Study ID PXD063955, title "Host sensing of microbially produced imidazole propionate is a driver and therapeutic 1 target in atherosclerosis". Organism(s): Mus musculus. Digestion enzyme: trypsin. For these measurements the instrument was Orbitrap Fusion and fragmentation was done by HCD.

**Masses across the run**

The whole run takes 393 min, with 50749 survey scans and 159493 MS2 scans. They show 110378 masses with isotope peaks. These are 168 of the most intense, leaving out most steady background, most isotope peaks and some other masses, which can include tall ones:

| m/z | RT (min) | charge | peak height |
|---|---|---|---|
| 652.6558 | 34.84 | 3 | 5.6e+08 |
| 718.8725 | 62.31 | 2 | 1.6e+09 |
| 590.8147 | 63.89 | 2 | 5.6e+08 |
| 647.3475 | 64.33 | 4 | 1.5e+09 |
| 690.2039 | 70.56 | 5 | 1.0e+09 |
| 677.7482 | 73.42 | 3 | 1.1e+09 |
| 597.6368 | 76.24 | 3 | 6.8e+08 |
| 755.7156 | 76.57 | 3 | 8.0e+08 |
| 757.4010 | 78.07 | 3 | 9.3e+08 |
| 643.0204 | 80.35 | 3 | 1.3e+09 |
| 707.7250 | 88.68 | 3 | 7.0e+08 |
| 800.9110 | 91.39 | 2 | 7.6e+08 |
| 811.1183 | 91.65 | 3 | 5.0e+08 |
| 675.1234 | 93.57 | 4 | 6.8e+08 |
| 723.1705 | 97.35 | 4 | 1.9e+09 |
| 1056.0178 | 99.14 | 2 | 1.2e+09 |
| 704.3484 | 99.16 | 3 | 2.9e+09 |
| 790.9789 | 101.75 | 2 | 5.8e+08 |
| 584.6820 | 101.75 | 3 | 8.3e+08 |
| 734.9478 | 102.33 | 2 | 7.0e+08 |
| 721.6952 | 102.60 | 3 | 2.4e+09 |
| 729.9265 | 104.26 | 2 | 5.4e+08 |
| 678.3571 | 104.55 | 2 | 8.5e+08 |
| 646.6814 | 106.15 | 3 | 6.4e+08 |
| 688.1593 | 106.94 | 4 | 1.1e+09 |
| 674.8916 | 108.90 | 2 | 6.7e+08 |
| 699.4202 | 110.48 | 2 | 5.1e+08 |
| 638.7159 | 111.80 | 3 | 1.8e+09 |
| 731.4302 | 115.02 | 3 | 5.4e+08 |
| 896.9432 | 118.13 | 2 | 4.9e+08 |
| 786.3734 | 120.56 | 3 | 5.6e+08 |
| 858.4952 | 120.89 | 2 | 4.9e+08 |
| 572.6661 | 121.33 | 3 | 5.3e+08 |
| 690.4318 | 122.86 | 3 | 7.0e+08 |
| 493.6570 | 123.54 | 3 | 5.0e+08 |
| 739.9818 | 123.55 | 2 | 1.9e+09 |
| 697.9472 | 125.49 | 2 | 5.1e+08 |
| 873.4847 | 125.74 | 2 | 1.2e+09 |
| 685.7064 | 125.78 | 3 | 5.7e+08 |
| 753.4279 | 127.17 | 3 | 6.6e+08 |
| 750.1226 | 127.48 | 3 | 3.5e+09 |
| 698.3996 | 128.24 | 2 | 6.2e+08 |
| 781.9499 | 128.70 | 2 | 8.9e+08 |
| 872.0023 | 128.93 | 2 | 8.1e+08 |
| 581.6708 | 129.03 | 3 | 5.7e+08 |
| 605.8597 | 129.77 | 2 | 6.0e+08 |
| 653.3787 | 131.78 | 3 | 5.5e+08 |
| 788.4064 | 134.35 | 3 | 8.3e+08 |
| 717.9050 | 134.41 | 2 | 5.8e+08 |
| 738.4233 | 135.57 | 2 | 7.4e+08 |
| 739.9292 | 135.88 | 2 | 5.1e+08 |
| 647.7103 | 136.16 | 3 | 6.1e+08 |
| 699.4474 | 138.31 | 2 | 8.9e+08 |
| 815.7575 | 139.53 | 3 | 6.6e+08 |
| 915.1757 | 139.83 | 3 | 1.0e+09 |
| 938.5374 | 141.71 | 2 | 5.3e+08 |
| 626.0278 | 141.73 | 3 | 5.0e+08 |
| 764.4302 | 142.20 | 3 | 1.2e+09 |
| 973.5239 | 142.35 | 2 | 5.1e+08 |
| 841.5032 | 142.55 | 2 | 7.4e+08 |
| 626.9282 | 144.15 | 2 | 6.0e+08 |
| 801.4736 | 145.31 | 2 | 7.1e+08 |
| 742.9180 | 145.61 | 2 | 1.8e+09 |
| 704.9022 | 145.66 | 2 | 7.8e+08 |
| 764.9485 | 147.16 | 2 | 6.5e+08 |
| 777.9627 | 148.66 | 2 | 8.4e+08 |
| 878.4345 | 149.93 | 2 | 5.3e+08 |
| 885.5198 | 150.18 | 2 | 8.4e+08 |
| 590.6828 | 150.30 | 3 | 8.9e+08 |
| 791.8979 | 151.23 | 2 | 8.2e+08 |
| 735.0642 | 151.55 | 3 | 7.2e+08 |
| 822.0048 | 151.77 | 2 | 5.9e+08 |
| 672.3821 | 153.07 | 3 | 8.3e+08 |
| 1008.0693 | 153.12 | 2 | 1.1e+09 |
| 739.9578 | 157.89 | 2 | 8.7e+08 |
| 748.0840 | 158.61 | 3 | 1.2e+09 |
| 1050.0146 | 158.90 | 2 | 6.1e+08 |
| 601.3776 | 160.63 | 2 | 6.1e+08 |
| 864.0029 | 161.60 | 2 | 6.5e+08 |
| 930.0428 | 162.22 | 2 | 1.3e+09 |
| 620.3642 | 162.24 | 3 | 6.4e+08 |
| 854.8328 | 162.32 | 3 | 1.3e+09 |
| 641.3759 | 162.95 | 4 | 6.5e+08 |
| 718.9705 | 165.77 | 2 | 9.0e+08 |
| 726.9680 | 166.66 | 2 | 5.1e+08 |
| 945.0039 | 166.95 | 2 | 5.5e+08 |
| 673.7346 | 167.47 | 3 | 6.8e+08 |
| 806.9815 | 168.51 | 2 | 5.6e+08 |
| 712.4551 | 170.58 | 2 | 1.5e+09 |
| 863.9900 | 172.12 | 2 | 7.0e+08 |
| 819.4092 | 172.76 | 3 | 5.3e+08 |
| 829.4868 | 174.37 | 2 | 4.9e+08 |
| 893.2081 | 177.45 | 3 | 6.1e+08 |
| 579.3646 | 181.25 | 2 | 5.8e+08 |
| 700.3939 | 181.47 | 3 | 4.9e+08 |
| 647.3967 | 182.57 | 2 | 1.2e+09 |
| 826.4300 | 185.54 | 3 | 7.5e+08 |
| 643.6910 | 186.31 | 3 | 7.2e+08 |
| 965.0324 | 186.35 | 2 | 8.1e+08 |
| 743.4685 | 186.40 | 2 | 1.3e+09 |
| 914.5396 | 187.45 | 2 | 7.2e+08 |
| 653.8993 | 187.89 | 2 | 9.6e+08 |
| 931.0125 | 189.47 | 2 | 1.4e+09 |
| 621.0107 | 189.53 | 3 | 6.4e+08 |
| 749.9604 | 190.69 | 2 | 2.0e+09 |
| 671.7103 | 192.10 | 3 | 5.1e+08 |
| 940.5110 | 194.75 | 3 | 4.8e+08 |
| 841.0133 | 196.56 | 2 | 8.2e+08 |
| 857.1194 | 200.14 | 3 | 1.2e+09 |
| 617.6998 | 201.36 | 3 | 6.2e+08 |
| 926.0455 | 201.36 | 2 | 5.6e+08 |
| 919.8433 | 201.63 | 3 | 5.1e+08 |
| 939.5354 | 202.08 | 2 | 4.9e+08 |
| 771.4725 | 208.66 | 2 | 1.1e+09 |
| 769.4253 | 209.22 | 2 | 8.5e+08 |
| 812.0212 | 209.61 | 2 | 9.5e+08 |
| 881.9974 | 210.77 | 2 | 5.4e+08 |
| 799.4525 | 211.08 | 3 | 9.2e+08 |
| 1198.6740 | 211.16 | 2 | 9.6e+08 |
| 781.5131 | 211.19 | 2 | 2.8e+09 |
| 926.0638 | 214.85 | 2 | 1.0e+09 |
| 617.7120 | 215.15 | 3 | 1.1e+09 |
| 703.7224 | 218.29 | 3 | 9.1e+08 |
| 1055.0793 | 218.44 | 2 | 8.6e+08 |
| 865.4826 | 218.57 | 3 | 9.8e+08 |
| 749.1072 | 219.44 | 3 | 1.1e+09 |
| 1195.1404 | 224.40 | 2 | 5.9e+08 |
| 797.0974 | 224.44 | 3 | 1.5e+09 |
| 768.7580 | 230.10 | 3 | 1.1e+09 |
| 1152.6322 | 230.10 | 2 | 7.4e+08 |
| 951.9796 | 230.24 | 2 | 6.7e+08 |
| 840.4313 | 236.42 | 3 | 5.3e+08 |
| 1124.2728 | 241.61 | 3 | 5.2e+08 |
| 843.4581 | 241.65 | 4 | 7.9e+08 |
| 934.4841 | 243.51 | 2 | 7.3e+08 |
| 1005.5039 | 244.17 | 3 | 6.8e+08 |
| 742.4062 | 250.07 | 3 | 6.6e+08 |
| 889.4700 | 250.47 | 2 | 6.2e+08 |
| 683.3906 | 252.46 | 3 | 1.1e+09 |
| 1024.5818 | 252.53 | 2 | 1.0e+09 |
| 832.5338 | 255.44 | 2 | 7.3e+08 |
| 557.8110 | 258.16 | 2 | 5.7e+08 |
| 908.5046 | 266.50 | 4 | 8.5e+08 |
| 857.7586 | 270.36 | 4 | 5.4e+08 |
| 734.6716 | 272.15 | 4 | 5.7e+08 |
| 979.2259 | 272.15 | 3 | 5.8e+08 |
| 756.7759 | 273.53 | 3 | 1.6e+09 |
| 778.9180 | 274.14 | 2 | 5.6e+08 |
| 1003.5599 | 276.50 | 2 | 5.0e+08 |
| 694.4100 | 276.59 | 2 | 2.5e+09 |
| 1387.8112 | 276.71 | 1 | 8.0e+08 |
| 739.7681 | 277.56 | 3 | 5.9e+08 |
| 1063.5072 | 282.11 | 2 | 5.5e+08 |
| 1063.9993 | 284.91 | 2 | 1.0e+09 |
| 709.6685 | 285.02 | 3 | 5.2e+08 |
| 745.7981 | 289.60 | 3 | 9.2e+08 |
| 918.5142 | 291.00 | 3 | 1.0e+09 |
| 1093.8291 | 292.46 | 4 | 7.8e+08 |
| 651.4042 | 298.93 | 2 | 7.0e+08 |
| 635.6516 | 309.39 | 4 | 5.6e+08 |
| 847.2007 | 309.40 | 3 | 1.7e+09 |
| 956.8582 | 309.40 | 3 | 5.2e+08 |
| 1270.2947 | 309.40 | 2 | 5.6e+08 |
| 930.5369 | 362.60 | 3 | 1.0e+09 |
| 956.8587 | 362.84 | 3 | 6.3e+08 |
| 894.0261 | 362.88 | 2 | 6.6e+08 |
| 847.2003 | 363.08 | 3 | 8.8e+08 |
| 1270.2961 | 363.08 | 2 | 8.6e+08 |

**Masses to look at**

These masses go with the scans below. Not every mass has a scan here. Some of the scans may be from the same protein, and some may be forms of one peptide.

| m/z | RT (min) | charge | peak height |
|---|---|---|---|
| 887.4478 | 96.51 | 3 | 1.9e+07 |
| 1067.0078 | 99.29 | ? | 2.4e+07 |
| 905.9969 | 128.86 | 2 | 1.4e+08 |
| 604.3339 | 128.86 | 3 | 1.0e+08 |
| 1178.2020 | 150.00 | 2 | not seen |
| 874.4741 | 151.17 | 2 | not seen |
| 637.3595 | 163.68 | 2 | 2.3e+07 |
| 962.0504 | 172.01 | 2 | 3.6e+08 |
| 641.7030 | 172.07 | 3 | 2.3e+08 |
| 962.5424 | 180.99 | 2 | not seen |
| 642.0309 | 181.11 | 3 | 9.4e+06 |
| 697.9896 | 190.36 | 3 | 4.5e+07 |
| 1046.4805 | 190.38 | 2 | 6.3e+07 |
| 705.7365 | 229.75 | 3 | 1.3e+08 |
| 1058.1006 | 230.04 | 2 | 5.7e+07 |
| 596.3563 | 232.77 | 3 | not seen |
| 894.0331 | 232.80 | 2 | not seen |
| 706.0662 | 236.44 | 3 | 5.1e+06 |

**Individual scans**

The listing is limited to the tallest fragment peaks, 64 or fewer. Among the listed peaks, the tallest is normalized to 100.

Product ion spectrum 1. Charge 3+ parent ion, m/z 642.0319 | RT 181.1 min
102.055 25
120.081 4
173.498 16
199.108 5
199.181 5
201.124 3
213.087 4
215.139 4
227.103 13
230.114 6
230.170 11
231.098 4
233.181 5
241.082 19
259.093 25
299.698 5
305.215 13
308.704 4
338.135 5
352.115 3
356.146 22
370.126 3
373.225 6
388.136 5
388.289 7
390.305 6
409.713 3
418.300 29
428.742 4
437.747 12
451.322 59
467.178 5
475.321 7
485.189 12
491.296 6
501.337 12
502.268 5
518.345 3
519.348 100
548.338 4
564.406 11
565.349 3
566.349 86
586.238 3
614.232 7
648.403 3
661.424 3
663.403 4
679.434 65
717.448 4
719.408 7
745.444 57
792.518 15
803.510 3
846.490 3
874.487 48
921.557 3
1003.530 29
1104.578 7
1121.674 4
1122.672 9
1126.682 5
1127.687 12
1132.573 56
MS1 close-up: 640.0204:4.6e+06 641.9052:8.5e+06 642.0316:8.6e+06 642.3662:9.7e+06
Possible peptides: {"[+304.2071]-LTPEEEEILN[+0.9840]K[+304.2071]": "99%"}
Peak identities: imm. E at 102.055, internal TP at 199.108, internal PE at 227.103, internal EE-CO at 231.098, internal EE-H2O at 241.082, internal EE at 259.093, intact tag at 305.215, internal PEE-H2O at 338.135, internal PEE at 356.146, internal EEE-H2O at 370.126, internal EEE at 388.136, a1+ at 390.305, b1+ at 418.300, y1+ at 451.322, internal PEEE at 485.189, b2-H2O+ at 501.337, b2+ at 519.348, y2-H2O+ at 548.338, y2+ at 566.349, internal PEEEE at 614.232, y3-H2O+ at 661.424, y3+ at 679.434, a4+ at 717.448, b4+ at 745.444, y4+ at 792.518, a5+ at 846.490, b5+ at 874.487, y5+ at 921.557, b6+ at 1003.530, a7+ at 1104.578, b7+ at 1132.573

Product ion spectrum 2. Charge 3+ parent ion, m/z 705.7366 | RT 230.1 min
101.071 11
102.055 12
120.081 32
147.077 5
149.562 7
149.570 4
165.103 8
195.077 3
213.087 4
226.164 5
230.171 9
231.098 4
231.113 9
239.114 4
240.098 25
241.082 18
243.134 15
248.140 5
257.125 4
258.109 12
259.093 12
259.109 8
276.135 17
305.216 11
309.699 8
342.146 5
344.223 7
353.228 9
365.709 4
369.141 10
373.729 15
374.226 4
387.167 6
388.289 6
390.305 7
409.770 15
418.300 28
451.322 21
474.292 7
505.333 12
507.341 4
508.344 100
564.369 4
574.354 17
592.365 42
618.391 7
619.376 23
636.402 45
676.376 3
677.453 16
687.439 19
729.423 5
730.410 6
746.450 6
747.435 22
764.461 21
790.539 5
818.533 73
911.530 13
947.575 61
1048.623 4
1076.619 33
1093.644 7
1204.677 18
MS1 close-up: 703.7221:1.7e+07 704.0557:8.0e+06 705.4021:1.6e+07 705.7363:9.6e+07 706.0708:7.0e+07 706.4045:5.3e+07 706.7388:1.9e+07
Possible peptides: {"[+304.2071]-ISSLLEEQFQQGK[+304.2071]": "99%"}
Peak identities: imm. Q at 101.071, imm. E at 102.055, imm. F at 120.081, y1++ at 226.164, internal EE-CO at 231.098, internal EQ-H2O at 240.098, internal EE-H2O at 241.082, internal LE at 243.134, internal QF-CO at 248.140, internal QQ at 257.125, internal EQ at 258.109, internal EE at 259.093, internal QF at 276.135, intact tag at 305.216, a1+ at 390.305, b1+ at 418.300, y1+ at 451.322, b2+ at 505.333, y2+ at 508.344, a3+ at 564.369, b3-H2O+ at 574.354, b3+ at 592.365, y3-H2O+ at 618.391, y3-NH3+ at 619.376, y3+ at 636.402, b4-H2O+ at 687.439, y4-H2O+ at 746.450, y4-NH3+ at 747.435, y4+ at 764.461, a5+ at 790.539, b5+ at 818.533, y5+ at 911.530, b6+ at 947.575, a7+ at 1048.623, b7+ at 1076.619, b8+ at 1204.677

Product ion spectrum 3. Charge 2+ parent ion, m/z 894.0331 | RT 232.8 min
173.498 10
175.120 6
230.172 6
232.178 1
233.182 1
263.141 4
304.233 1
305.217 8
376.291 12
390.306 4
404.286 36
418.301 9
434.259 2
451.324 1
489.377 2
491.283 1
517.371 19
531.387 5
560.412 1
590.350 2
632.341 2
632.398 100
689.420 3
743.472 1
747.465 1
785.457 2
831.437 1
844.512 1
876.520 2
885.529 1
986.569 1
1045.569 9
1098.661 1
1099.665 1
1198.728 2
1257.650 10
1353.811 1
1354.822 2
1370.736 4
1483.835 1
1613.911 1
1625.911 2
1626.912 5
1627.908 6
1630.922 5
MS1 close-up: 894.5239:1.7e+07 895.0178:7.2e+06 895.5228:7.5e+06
Possible peptides: {"[+304.2071]-EGVVITVPAIISER": "90%"}
Peak identities: y1+ at 175.120, intact tag at 305.217, b1+ at 434.259, b2+ at 491.283, b3+ at 590.350, b4+ at 689.420, y7+ at 785.457, precursor-NH3++ at 885.529, y10+ at 1098.661, b8+ at 1099.665, y13+ at 1353.811, y13+ isotope at 1354.822

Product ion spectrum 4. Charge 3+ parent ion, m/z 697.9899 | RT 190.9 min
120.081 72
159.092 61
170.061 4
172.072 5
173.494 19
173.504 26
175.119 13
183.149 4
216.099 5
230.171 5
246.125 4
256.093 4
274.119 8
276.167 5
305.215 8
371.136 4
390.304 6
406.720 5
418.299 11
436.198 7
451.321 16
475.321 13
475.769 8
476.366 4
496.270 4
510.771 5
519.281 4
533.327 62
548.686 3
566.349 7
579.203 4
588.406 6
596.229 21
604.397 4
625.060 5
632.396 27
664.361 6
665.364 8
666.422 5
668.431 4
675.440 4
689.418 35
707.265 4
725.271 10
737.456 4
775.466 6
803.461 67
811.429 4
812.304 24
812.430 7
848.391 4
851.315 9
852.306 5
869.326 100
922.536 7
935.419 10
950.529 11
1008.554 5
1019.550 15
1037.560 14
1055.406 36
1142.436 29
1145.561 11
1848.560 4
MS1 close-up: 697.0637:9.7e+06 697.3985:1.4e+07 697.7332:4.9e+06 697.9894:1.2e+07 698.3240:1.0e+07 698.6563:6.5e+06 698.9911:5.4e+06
Possible peptides: {"[+304.2071]-LDVGNFSWGSEC[+57.0215]C[+57.0215]TR": "99%"}
Peak identities: imm. F at 120.081, imm. W at 159.092, internal GN at 172.072, y1+ at 175.119, internal SW-CO at 246.125, internal SW at 274.119, y2+ at 276.167, intact tag at 305.215, a1+ at 390.304, b1+ at 418.299, y3+ at 436.198, b2+ at 533.327, y4-NH3+ at 579.203, y4+ at 596.229, a3+ at 604.397, b3+ at 632.396, b4+ at 689.418, y5-H2O+ at 707.265, y5+ at 725.271, a5+ at 775.466, b5+ at 803.461, y6+ at 812.304, y7-H2O+ at 851.315, y7-NH3+ at 852.306, y7+ at 869.326, a6+ at 922.536, b6+ at 950.529, b7-H2O+ at 1019.550, b7+ at 1037.560, y8+ at 1055.406, y9+ at 1142.436

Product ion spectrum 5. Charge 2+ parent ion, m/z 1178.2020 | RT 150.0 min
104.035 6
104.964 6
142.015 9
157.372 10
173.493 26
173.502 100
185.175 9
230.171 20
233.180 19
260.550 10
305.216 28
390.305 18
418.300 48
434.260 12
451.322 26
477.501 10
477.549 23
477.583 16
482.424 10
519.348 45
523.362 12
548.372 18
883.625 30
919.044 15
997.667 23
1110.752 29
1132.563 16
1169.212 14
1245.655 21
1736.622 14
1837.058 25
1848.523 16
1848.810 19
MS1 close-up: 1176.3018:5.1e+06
Against scan 1, the neutral mass is about 431.32 Da heavier. Recurring here: that scan's b1+, b2+, b7+ and y1+. Shifted by that mass: that scan's y2+ to 997.667 (y3+ here), y3+ to 1110.752 (y4+ here).
Possible peptides: {"[+304.2071]-LTPEEEEILNK[+304.2071]K[+304.2071]": "99%"}
Peak identities: intact tag at 305.216, a1+ at 390.305, b1+ at 418.300, y1+ at 451.322, b2+ at 519.348, y2+ at 883.625, y10++ at 919.044, y3+ at 997.667, y4+ at 1110.752, b7+ at 1132.563, precursor-H2O++ at 1169.212, b8+ at 1245.655, y10+ at 1837.058

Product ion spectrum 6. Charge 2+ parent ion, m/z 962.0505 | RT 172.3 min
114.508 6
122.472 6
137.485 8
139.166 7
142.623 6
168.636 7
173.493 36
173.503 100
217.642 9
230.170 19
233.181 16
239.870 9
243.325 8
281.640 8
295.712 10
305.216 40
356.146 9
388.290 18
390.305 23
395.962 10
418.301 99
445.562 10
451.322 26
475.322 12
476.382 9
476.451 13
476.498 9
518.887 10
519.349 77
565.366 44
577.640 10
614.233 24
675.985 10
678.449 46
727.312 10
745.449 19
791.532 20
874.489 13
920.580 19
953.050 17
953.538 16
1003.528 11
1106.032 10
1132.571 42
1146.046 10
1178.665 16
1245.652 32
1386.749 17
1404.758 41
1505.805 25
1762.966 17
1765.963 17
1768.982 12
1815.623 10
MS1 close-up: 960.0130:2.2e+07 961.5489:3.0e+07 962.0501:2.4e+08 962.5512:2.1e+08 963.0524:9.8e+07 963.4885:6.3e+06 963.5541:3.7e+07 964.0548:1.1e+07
Against scan 1, the neutral mass is about 0.99 Da lighter. Recurring here: that scan's b1+, b2+, b4+, b5+, b6+, b7+ and y1+. Moved by the same mass: scan 1's y2+ to 565.366, y3+ to 678.449, y4+ to 791.532, y5+ to 920.580.
Possible peptides: {"[+304.2071]-LTPEEEEILNK[+304.2071]": "99%"}
Peak identities: intact tag at 305.216, internal PEE at 356.146, a1+ at 390.305, b1+ at 418.301, y1+ at 451.322, b2+ at 519.349, y2+ at 565.366, internal PEEEE at 614.233, y3+ at 678.449, internal PEEEEI at 727.312, b4+ at 745.449, y4+ at 791.532, b5+ at 874.489, y5+ at 920.580, precursor-H2O++ at 953.050, precursor-NH3++ at 953.538, b6+ at 1003.528, b7+ at 1132.571, y7+ at 1178.665, b8+ at 1245.652, y9-H2O+ at 1386.749, y9+ at 1404.758, y10+ at 1505.805

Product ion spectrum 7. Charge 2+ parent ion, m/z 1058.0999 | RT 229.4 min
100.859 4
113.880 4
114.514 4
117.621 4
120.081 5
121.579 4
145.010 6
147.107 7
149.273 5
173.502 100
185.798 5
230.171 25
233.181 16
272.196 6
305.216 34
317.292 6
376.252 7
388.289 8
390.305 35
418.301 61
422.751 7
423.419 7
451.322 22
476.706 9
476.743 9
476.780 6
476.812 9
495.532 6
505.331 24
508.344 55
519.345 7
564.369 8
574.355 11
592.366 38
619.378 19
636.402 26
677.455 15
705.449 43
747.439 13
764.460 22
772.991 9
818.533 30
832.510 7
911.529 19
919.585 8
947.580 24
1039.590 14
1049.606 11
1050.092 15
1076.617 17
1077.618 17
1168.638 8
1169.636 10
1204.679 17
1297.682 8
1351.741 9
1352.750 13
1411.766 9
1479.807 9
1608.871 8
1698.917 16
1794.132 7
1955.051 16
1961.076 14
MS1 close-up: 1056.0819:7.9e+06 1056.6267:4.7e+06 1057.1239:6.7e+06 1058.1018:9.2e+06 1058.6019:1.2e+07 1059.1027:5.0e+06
The same neutral mass as scan 2, at another charge. Shared peaks include scan 2's b6+, b7+, b8+, y1+, y2+, y3+, y4+ and y5+.
Possible peptides: {"[+304.2071]-ISSLLEEQFQQGK[+304.2071]": "99%"}
Peak identities: imm. F at 120.081, intact tag at 305.216, a1+ at 390.305, b1+ at 418.301, y1+ at 451.322, b2+ at 505.331, y2+ at 508.344, a3+ at 564.369, b3-H2O+ at 574.355, b3+ at 592.366, y3-NH3+ at 619.378, y3+ at 636.402, a4+ at 677.455, b4+ at 705.449, y4-NH3+ at 747.439, y4+ at 764.460, b5+ at 818.533, y5+ at 911.529, a6+ at 919.585, b6+ at 947.580, y6+ at 1039.590, b7+ at 1076.617, b7+ isotope at 1077.618, y7+ at 1168.638, y7+ isotope at 1169.636, b8+ at 1204.679, y8+ at 1297.682, b9+ at 1351.741, b9+ isotope at 1352.750, b10+ at 1479.807

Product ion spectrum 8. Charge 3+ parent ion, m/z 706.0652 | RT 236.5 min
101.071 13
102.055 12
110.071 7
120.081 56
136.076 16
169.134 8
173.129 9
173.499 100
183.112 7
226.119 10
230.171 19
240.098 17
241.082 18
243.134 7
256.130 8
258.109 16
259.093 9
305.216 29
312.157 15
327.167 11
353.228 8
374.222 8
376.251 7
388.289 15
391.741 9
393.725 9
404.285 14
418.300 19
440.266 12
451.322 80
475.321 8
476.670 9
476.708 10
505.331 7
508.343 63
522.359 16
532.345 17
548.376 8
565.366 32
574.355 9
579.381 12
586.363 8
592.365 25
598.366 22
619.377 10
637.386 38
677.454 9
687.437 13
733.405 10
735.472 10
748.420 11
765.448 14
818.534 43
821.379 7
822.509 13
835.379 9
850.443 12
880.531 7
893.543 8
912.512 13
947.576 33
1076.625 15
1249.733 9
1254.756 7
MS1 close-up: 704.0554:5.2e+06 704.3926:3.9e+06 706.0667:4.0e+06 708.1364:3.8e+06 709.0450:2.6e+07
Compared with scan 2, this peptide measures about 0.99 Da heavier. The peaks in common include scan 2's b1+, b2+, b3+, b5+, b6+, b7+, y1+ and y2+. Shifted by that mass: that scan's y3+ to 637.386, y4+ to 765.448, y5+ to 912.512.
Possible peptides: {"[+304.2071]-ISSLLEEQFQQ[+0.9840]GK[+304.2071]": "99%"}
Peak identities: imm. Q at 101.071, imm. E at 102.055, imm. F at 120.081, intact tag at 305.216, b1+ at 418.300, y1+ at 451.322, b2+ at 505.331, y2+ at 508.343, b3-H2O+ at 574.355, b3+ at 592.365, y3-H2O+ at 619.377, y3+ at 637.386, b4-H2O+ at 687.437, y4-NH3+ at 748.420, y4+ at 765.448, b5+ at 818.534, y5+ at 912.512, b6+ at 947.576, b7+ at 1076.625

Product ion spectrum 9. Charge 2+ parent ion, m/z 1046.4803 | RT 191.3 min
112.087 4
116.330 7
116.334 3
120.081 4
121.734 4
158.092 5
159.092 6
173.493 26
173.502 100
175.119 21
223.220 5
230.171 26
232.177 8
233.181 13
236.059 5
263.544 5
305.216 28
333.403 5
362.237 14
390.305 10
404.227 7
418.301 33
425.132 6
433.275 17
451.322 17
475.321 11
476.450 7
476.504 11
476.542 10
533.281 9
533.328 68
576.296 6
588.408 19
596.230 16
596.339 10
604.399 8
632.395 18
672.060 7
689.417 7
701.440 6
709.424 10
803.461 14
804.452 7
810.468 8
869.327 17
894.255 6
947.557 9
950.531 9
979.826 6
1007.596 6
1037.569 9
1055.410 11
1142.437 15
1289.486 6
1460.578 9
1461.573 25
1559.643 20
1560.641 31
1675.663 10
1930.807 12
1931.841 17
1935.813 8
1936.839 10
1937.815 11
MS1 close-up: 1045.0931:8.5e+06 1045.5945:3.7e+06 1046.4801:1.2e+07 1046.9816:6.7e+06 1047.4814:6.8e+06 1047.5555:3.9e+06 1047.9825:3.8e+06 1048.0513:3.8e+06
The same neutral mass as scan 4, in a different charge state and at about the same time. Recurring here: that scan's b5+, b6+, b7+, y1+, y4+, y7+, y8+ and y9+.
Possible peptides: {"[+304.2071]-LDVGNFSWGSEC[+57.0215]C[+57.0215]TR": "99%"}
Peak identities: imm. R-NH3 at 112.087, imm. F at 120.081, y1-NH3+ at 158.092, imm. W at 159.092, y1+ at 175.119, intact tag at 305.216, a1+ at 390.305, b1+ at 418.301, b2+ at 533.328, y4+ at 596.230, a3+ at 604.399, b3+ at 632.395, b4+ at 689.417, b5+ at 803.461, y7+ at 869.327, b6+ at 950.531, b7+ at 1037.569, y8+ at 1055.410, y9+ at 1142.437, y12+ at 1460.578, y13+ at 1559.643, y13+ isotope at 1560.641

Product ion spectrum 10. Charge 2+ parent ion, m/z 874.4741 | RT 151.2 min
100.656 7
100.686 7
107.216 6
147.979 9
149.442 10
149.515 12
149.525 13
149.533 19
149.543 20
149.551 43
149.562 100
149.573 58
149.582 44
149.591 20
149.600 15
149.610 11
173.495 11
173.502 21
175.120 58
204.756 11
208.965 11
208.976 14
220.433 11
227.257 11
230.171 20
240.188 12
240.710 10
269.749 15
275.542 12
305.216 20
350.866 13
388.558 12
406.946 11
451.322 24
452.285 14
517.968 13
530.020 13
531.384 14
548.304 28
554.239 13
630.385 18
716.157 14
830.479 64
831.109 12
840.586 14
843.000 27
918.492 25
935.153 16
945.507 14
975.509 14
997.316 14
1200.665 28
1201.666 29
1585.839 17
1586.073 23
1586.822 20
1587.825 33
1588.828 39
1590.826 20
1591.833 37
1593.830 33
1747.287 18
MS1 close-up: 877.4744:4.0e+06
Possible peptides: {"[+304.2071]-QDAALDGITVAVDR": "50%"}
Peak identities: y1+ at 175.120, intact tag at 305.216, b2+ at 548.304, y8+ at 830.479, b6+ at 918.492, y9+ at 945.507, b7+ at 975.509, y12+ at 1200.665, y12+ isotope at 1201.666

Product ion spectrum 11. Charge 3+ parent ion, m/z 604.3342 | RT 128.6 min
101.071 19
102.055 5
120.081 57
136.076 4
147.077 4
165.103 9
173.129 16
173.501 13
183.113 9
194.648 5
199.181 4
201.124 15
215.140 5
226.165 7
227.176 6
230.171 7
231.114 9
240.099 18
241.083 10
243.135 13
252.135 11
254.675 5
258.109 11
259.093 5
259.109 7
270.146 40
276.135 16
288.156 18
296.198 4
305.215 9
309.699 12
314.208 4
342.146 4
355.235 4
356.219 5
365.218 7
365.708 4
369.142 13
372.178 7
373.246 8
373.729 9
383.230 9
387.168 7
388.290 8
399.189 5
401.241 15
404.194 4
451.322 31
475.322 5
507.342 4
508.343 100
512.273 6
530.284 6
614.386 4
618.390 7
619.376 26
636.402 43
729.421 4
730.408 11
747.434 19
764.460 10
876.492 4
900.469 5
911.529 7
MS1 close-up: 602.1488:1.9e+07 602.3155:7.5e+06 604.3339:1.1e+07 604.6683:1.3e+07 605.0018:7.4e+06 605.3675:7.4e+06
Compared with scan 7, the neutral mass is about 304.20 Da lighter. Recurring here: that scan's y1+, y2+, y3+, y4+ and y5+. Shifted by that mass: that scan's b2+ to 201.124, b3+ to 288.156, b4+ to 401.241, b8+ to 900.469.
Possible peptides: {"ISSLLEEQFQQGK[+304.2071]": "98%"}
Peak identities: imm. Q at 101.071, imm. E at 102.055, imm. F at 120.081, a2+ at 173.129, b2-H2O+ at 183.113, internal LL-CO at 199.181, b2+ at 201.124, internal LE-CO at 215.140, y1++ at 226.165, internal LL at 227.176, internal EQ-H2O at 240.099, internal EE-H2O at 241.083, internal LE at 243.135, y2++ at 254.675, internal EQ at 258.109, internal EE at 259.093, b3-H2O+ at 270.146, internal QF at 276.135, b3+ at 288.156, internal SLL-H2O at 296.198, intact tag at 305.215, internal SLL at 314.208, internal LLE at 356.219, internal LEE at 372.178, a4+ at 373.246, b4-H2O+ at 383.230, b4+ at 401.241, internal QFQ at 404.194, y1+ at 451.322, y2+ at 508.343, y3-H2O+ at 618.390, y3-NH3+ at 619.376, y3+ at 636.402, y4-NH3+ at 747.434, y4+ at 764.460, b8+ at 900.469, y5+ at 911.529

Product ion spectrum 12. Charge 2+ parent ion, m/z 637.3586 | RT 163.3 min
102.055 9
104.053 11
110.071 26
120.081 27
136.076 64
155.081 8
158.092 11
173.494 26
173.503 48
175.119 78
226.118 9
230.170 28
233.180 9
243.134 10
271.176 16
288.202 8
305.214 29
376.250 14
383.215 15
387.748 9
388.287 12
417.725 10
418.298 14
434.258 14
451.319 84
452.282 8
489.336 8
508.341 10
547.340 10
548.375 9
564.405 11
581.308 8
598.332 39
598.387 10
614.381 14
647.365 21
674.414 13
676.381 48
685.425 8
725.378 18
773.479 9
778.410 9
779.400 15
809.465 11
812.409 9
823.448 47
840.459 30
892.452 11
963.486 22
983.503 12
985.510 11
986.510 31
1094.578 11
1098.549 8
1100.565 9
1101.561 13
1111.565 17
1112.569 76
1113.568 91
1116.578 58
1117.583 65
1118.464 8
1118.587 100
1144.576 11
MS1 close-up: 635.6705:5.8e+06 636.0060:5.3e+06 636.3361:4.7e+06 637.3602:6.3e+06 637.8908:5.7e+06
Possible peptides: {"[+304.2071]-ELEFYLR": "80%"}
Peak identities: imm. E at 102.055, imm. F at 120.081, imm. Y at 136.076, y1-NH3+ at 158.092, y1+ at 175.119, y2-NH3+ at 271.176, y2+ at 288.202, intact tag at 305.214, b1+ at 434.258, b2+ at 547.340, y4-NH3+ at 581.308, y4+ at 598.332, b3+ at 676.381, b4+ at 823.448, y6+ at 840.459, b5+ at 986.510

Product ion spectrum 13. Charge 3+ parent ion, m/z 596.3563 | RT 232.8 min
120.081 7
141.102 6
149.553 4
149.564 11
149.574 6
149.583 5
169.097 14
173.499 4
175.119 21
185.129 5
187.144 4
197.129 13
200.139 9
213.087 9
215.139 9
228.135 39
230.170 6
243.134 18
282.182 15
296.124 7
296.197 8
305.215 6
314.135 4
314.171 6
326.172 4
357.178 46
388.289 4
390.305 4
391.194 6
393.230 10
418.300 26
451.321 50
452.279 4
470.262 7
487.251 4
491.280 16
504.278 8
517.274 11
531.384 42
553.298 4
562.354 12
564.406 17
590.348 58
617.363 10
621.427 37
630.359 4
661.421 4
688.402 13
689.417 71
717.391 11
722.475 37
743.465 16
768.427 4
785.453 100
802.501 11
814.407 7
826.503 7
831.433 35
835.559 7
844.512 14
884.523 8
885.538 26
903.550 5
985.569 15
Same neutral mass as scan 3, in a different charge state and at about the same time. Recurring here: that scan's b2+, b3+, b4+, y1+ and y7+.
Possible peptides: {"[+304.2071]-EGVVITVPAIISER": "99%"}
Peak identities: y1+ at 175.119, internal PAI at 282.182, intact tag at 305.215, y3+ at 391.194, y7++ at 393.230, y4-NH3+ at 487.251, b2+ at 491.280, y4+ at 504.278, a3+ at 562.354, b3+ at 590.348, y5+ at 617.363, a4+ at 661.421, y6+ at 688.402, b4+ at 689.417, y7-NH3+ at 768.427, y7+ at 785.453, b5+ at 802.501, y8+ at 884.523, b6-H2O+ at 885.538, b6+ at 903.550, y9+ at 985.569
Probable co-eluting peptide: [+304.2071]-LLPDTINSINLDR/3 at m/z 596.68, with y4+ at 517.274, b2+ at 531.384, y5+ at 630.359, y6+ at 717.391, b4+ at 743.465, y7+ at 831.433, b5+ at 844.512

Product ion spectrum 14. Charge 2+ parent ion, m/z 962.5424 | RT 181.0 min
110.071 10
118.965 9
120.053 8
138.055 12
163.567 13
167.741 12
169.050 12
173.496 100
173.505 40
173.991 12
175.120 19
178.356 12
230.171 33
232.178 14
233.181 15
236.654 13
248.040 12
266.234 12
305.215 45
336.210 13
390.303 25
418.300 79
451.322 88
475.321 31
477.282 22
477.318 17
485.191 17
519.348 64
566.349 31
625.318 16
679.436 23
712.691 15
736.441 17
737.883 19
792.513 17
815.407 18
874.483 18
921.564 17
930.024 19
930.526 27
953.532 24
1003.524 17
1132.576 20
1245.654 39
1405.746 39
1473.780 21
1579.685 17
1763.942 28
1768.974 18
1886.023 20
Same neutral mass as scan 1, in a different charge state and at about the same time. Shared peaks include scan 1's b5+, b6+, b7+, y1+, y2+, y3+, y4+ and y5+.
Possible peptides: {"[+304.2071]-LTPEEEEILN[+0.9840]K[+304.2071]": "99%"}
Peak identities: intact tag at 305.215, a1+ at 390.303, b1+ at 418.300, y1+ at 451.322, internal PEEE at 485.191, b2+ at 519.348, y2+ at 566.349, y3+ at 679.436, y4+ at 792.513, b5+ at 874.483, y5+ at 921.564, precursor-H2O++ at 953.532, b6+ at 1003.524, b7+ at 1132.576, b8+ at 1245.654, y9+ at 1405.746, b10+ at 1473.780

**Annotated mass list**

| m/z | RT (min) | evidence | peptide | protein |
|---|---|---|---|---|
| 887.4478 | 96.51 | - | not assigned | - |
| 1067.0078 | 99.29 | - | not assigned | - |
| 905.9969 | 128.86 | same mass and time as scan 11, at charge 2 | ISSLLEEQFQQGK[+304.2071] | Rps8 |
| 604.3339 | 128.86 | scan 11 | ISSLLEEQFQQGK[+304.2071] | Rps8 |
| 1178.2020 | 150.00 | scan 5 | [+304.2071]-LTPEEEEILNK[+304.2071]K[+304.2071] | Rps8 |
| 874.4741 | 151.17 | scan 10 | [+304.2071]-QDAALDGITVAVDR (uncertain) | Snap47, if the peptide is right |
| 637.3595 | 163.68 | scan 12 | [+304.2071]-ELEFYLR (uncertain) | Rps8, if the peptide is right |
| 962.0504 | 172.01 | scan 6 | [+304.2071]-LTPEEEEILNK[+304.2071] | Rps8 |
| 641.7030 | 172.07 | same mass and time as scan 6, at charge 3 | [+304.2071]-LTPEEEEILNK[+304.2071] | Rps8 |
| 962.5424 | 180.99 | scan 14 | [+304.2071]-LTPEEEEILN[+0.9840]K[+304.2071] | Rps8 |
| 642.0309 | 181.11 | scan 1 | [+304.2071]-LTPEEEEILN[+0.9840]K[+304.2071] | Rps8 |
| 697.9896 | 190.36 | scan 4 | [+304.2071]-LDVGNFSWGSEC[+57.0215]C[+57.0215]TR | Rps8 |
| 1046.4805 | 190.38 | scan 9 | [+304.2071]-LDVGNFSWGSEC[+57.0215]C[+57.0215]TR | Rps8 |
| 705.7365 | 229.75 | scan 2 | [+304.2071]-ISSLLEEQFQQGK[+304.2071] | Rps8 |
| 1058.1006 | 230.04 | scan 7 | [+304.2071]-ISSLLEEQFQQGK[+304.2071] | Rps8 |
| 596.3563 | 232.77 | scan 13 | [+304.2071]-EGVVITVPAIISER | Snap47 |
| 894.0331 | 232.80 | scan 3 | [+304.2071]-EGVVITVPAIISER | Snap47 |
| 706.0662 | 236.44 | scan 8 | [+304.2071]-ISSLLEEQFQQ[+0.9840]GK[+304.2071] | Rps8 |

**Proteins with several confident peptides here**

- Scans 1, 2, 4, 5, 6, 7, 8, 9, 11 and 14: 4 peptides of Small ribosomal subunit protein eS8 (Rps8, P62242). These scans cover residues 60-74, 129-140 and 158-170 of its 208 residues. Scan 12 may belong here too.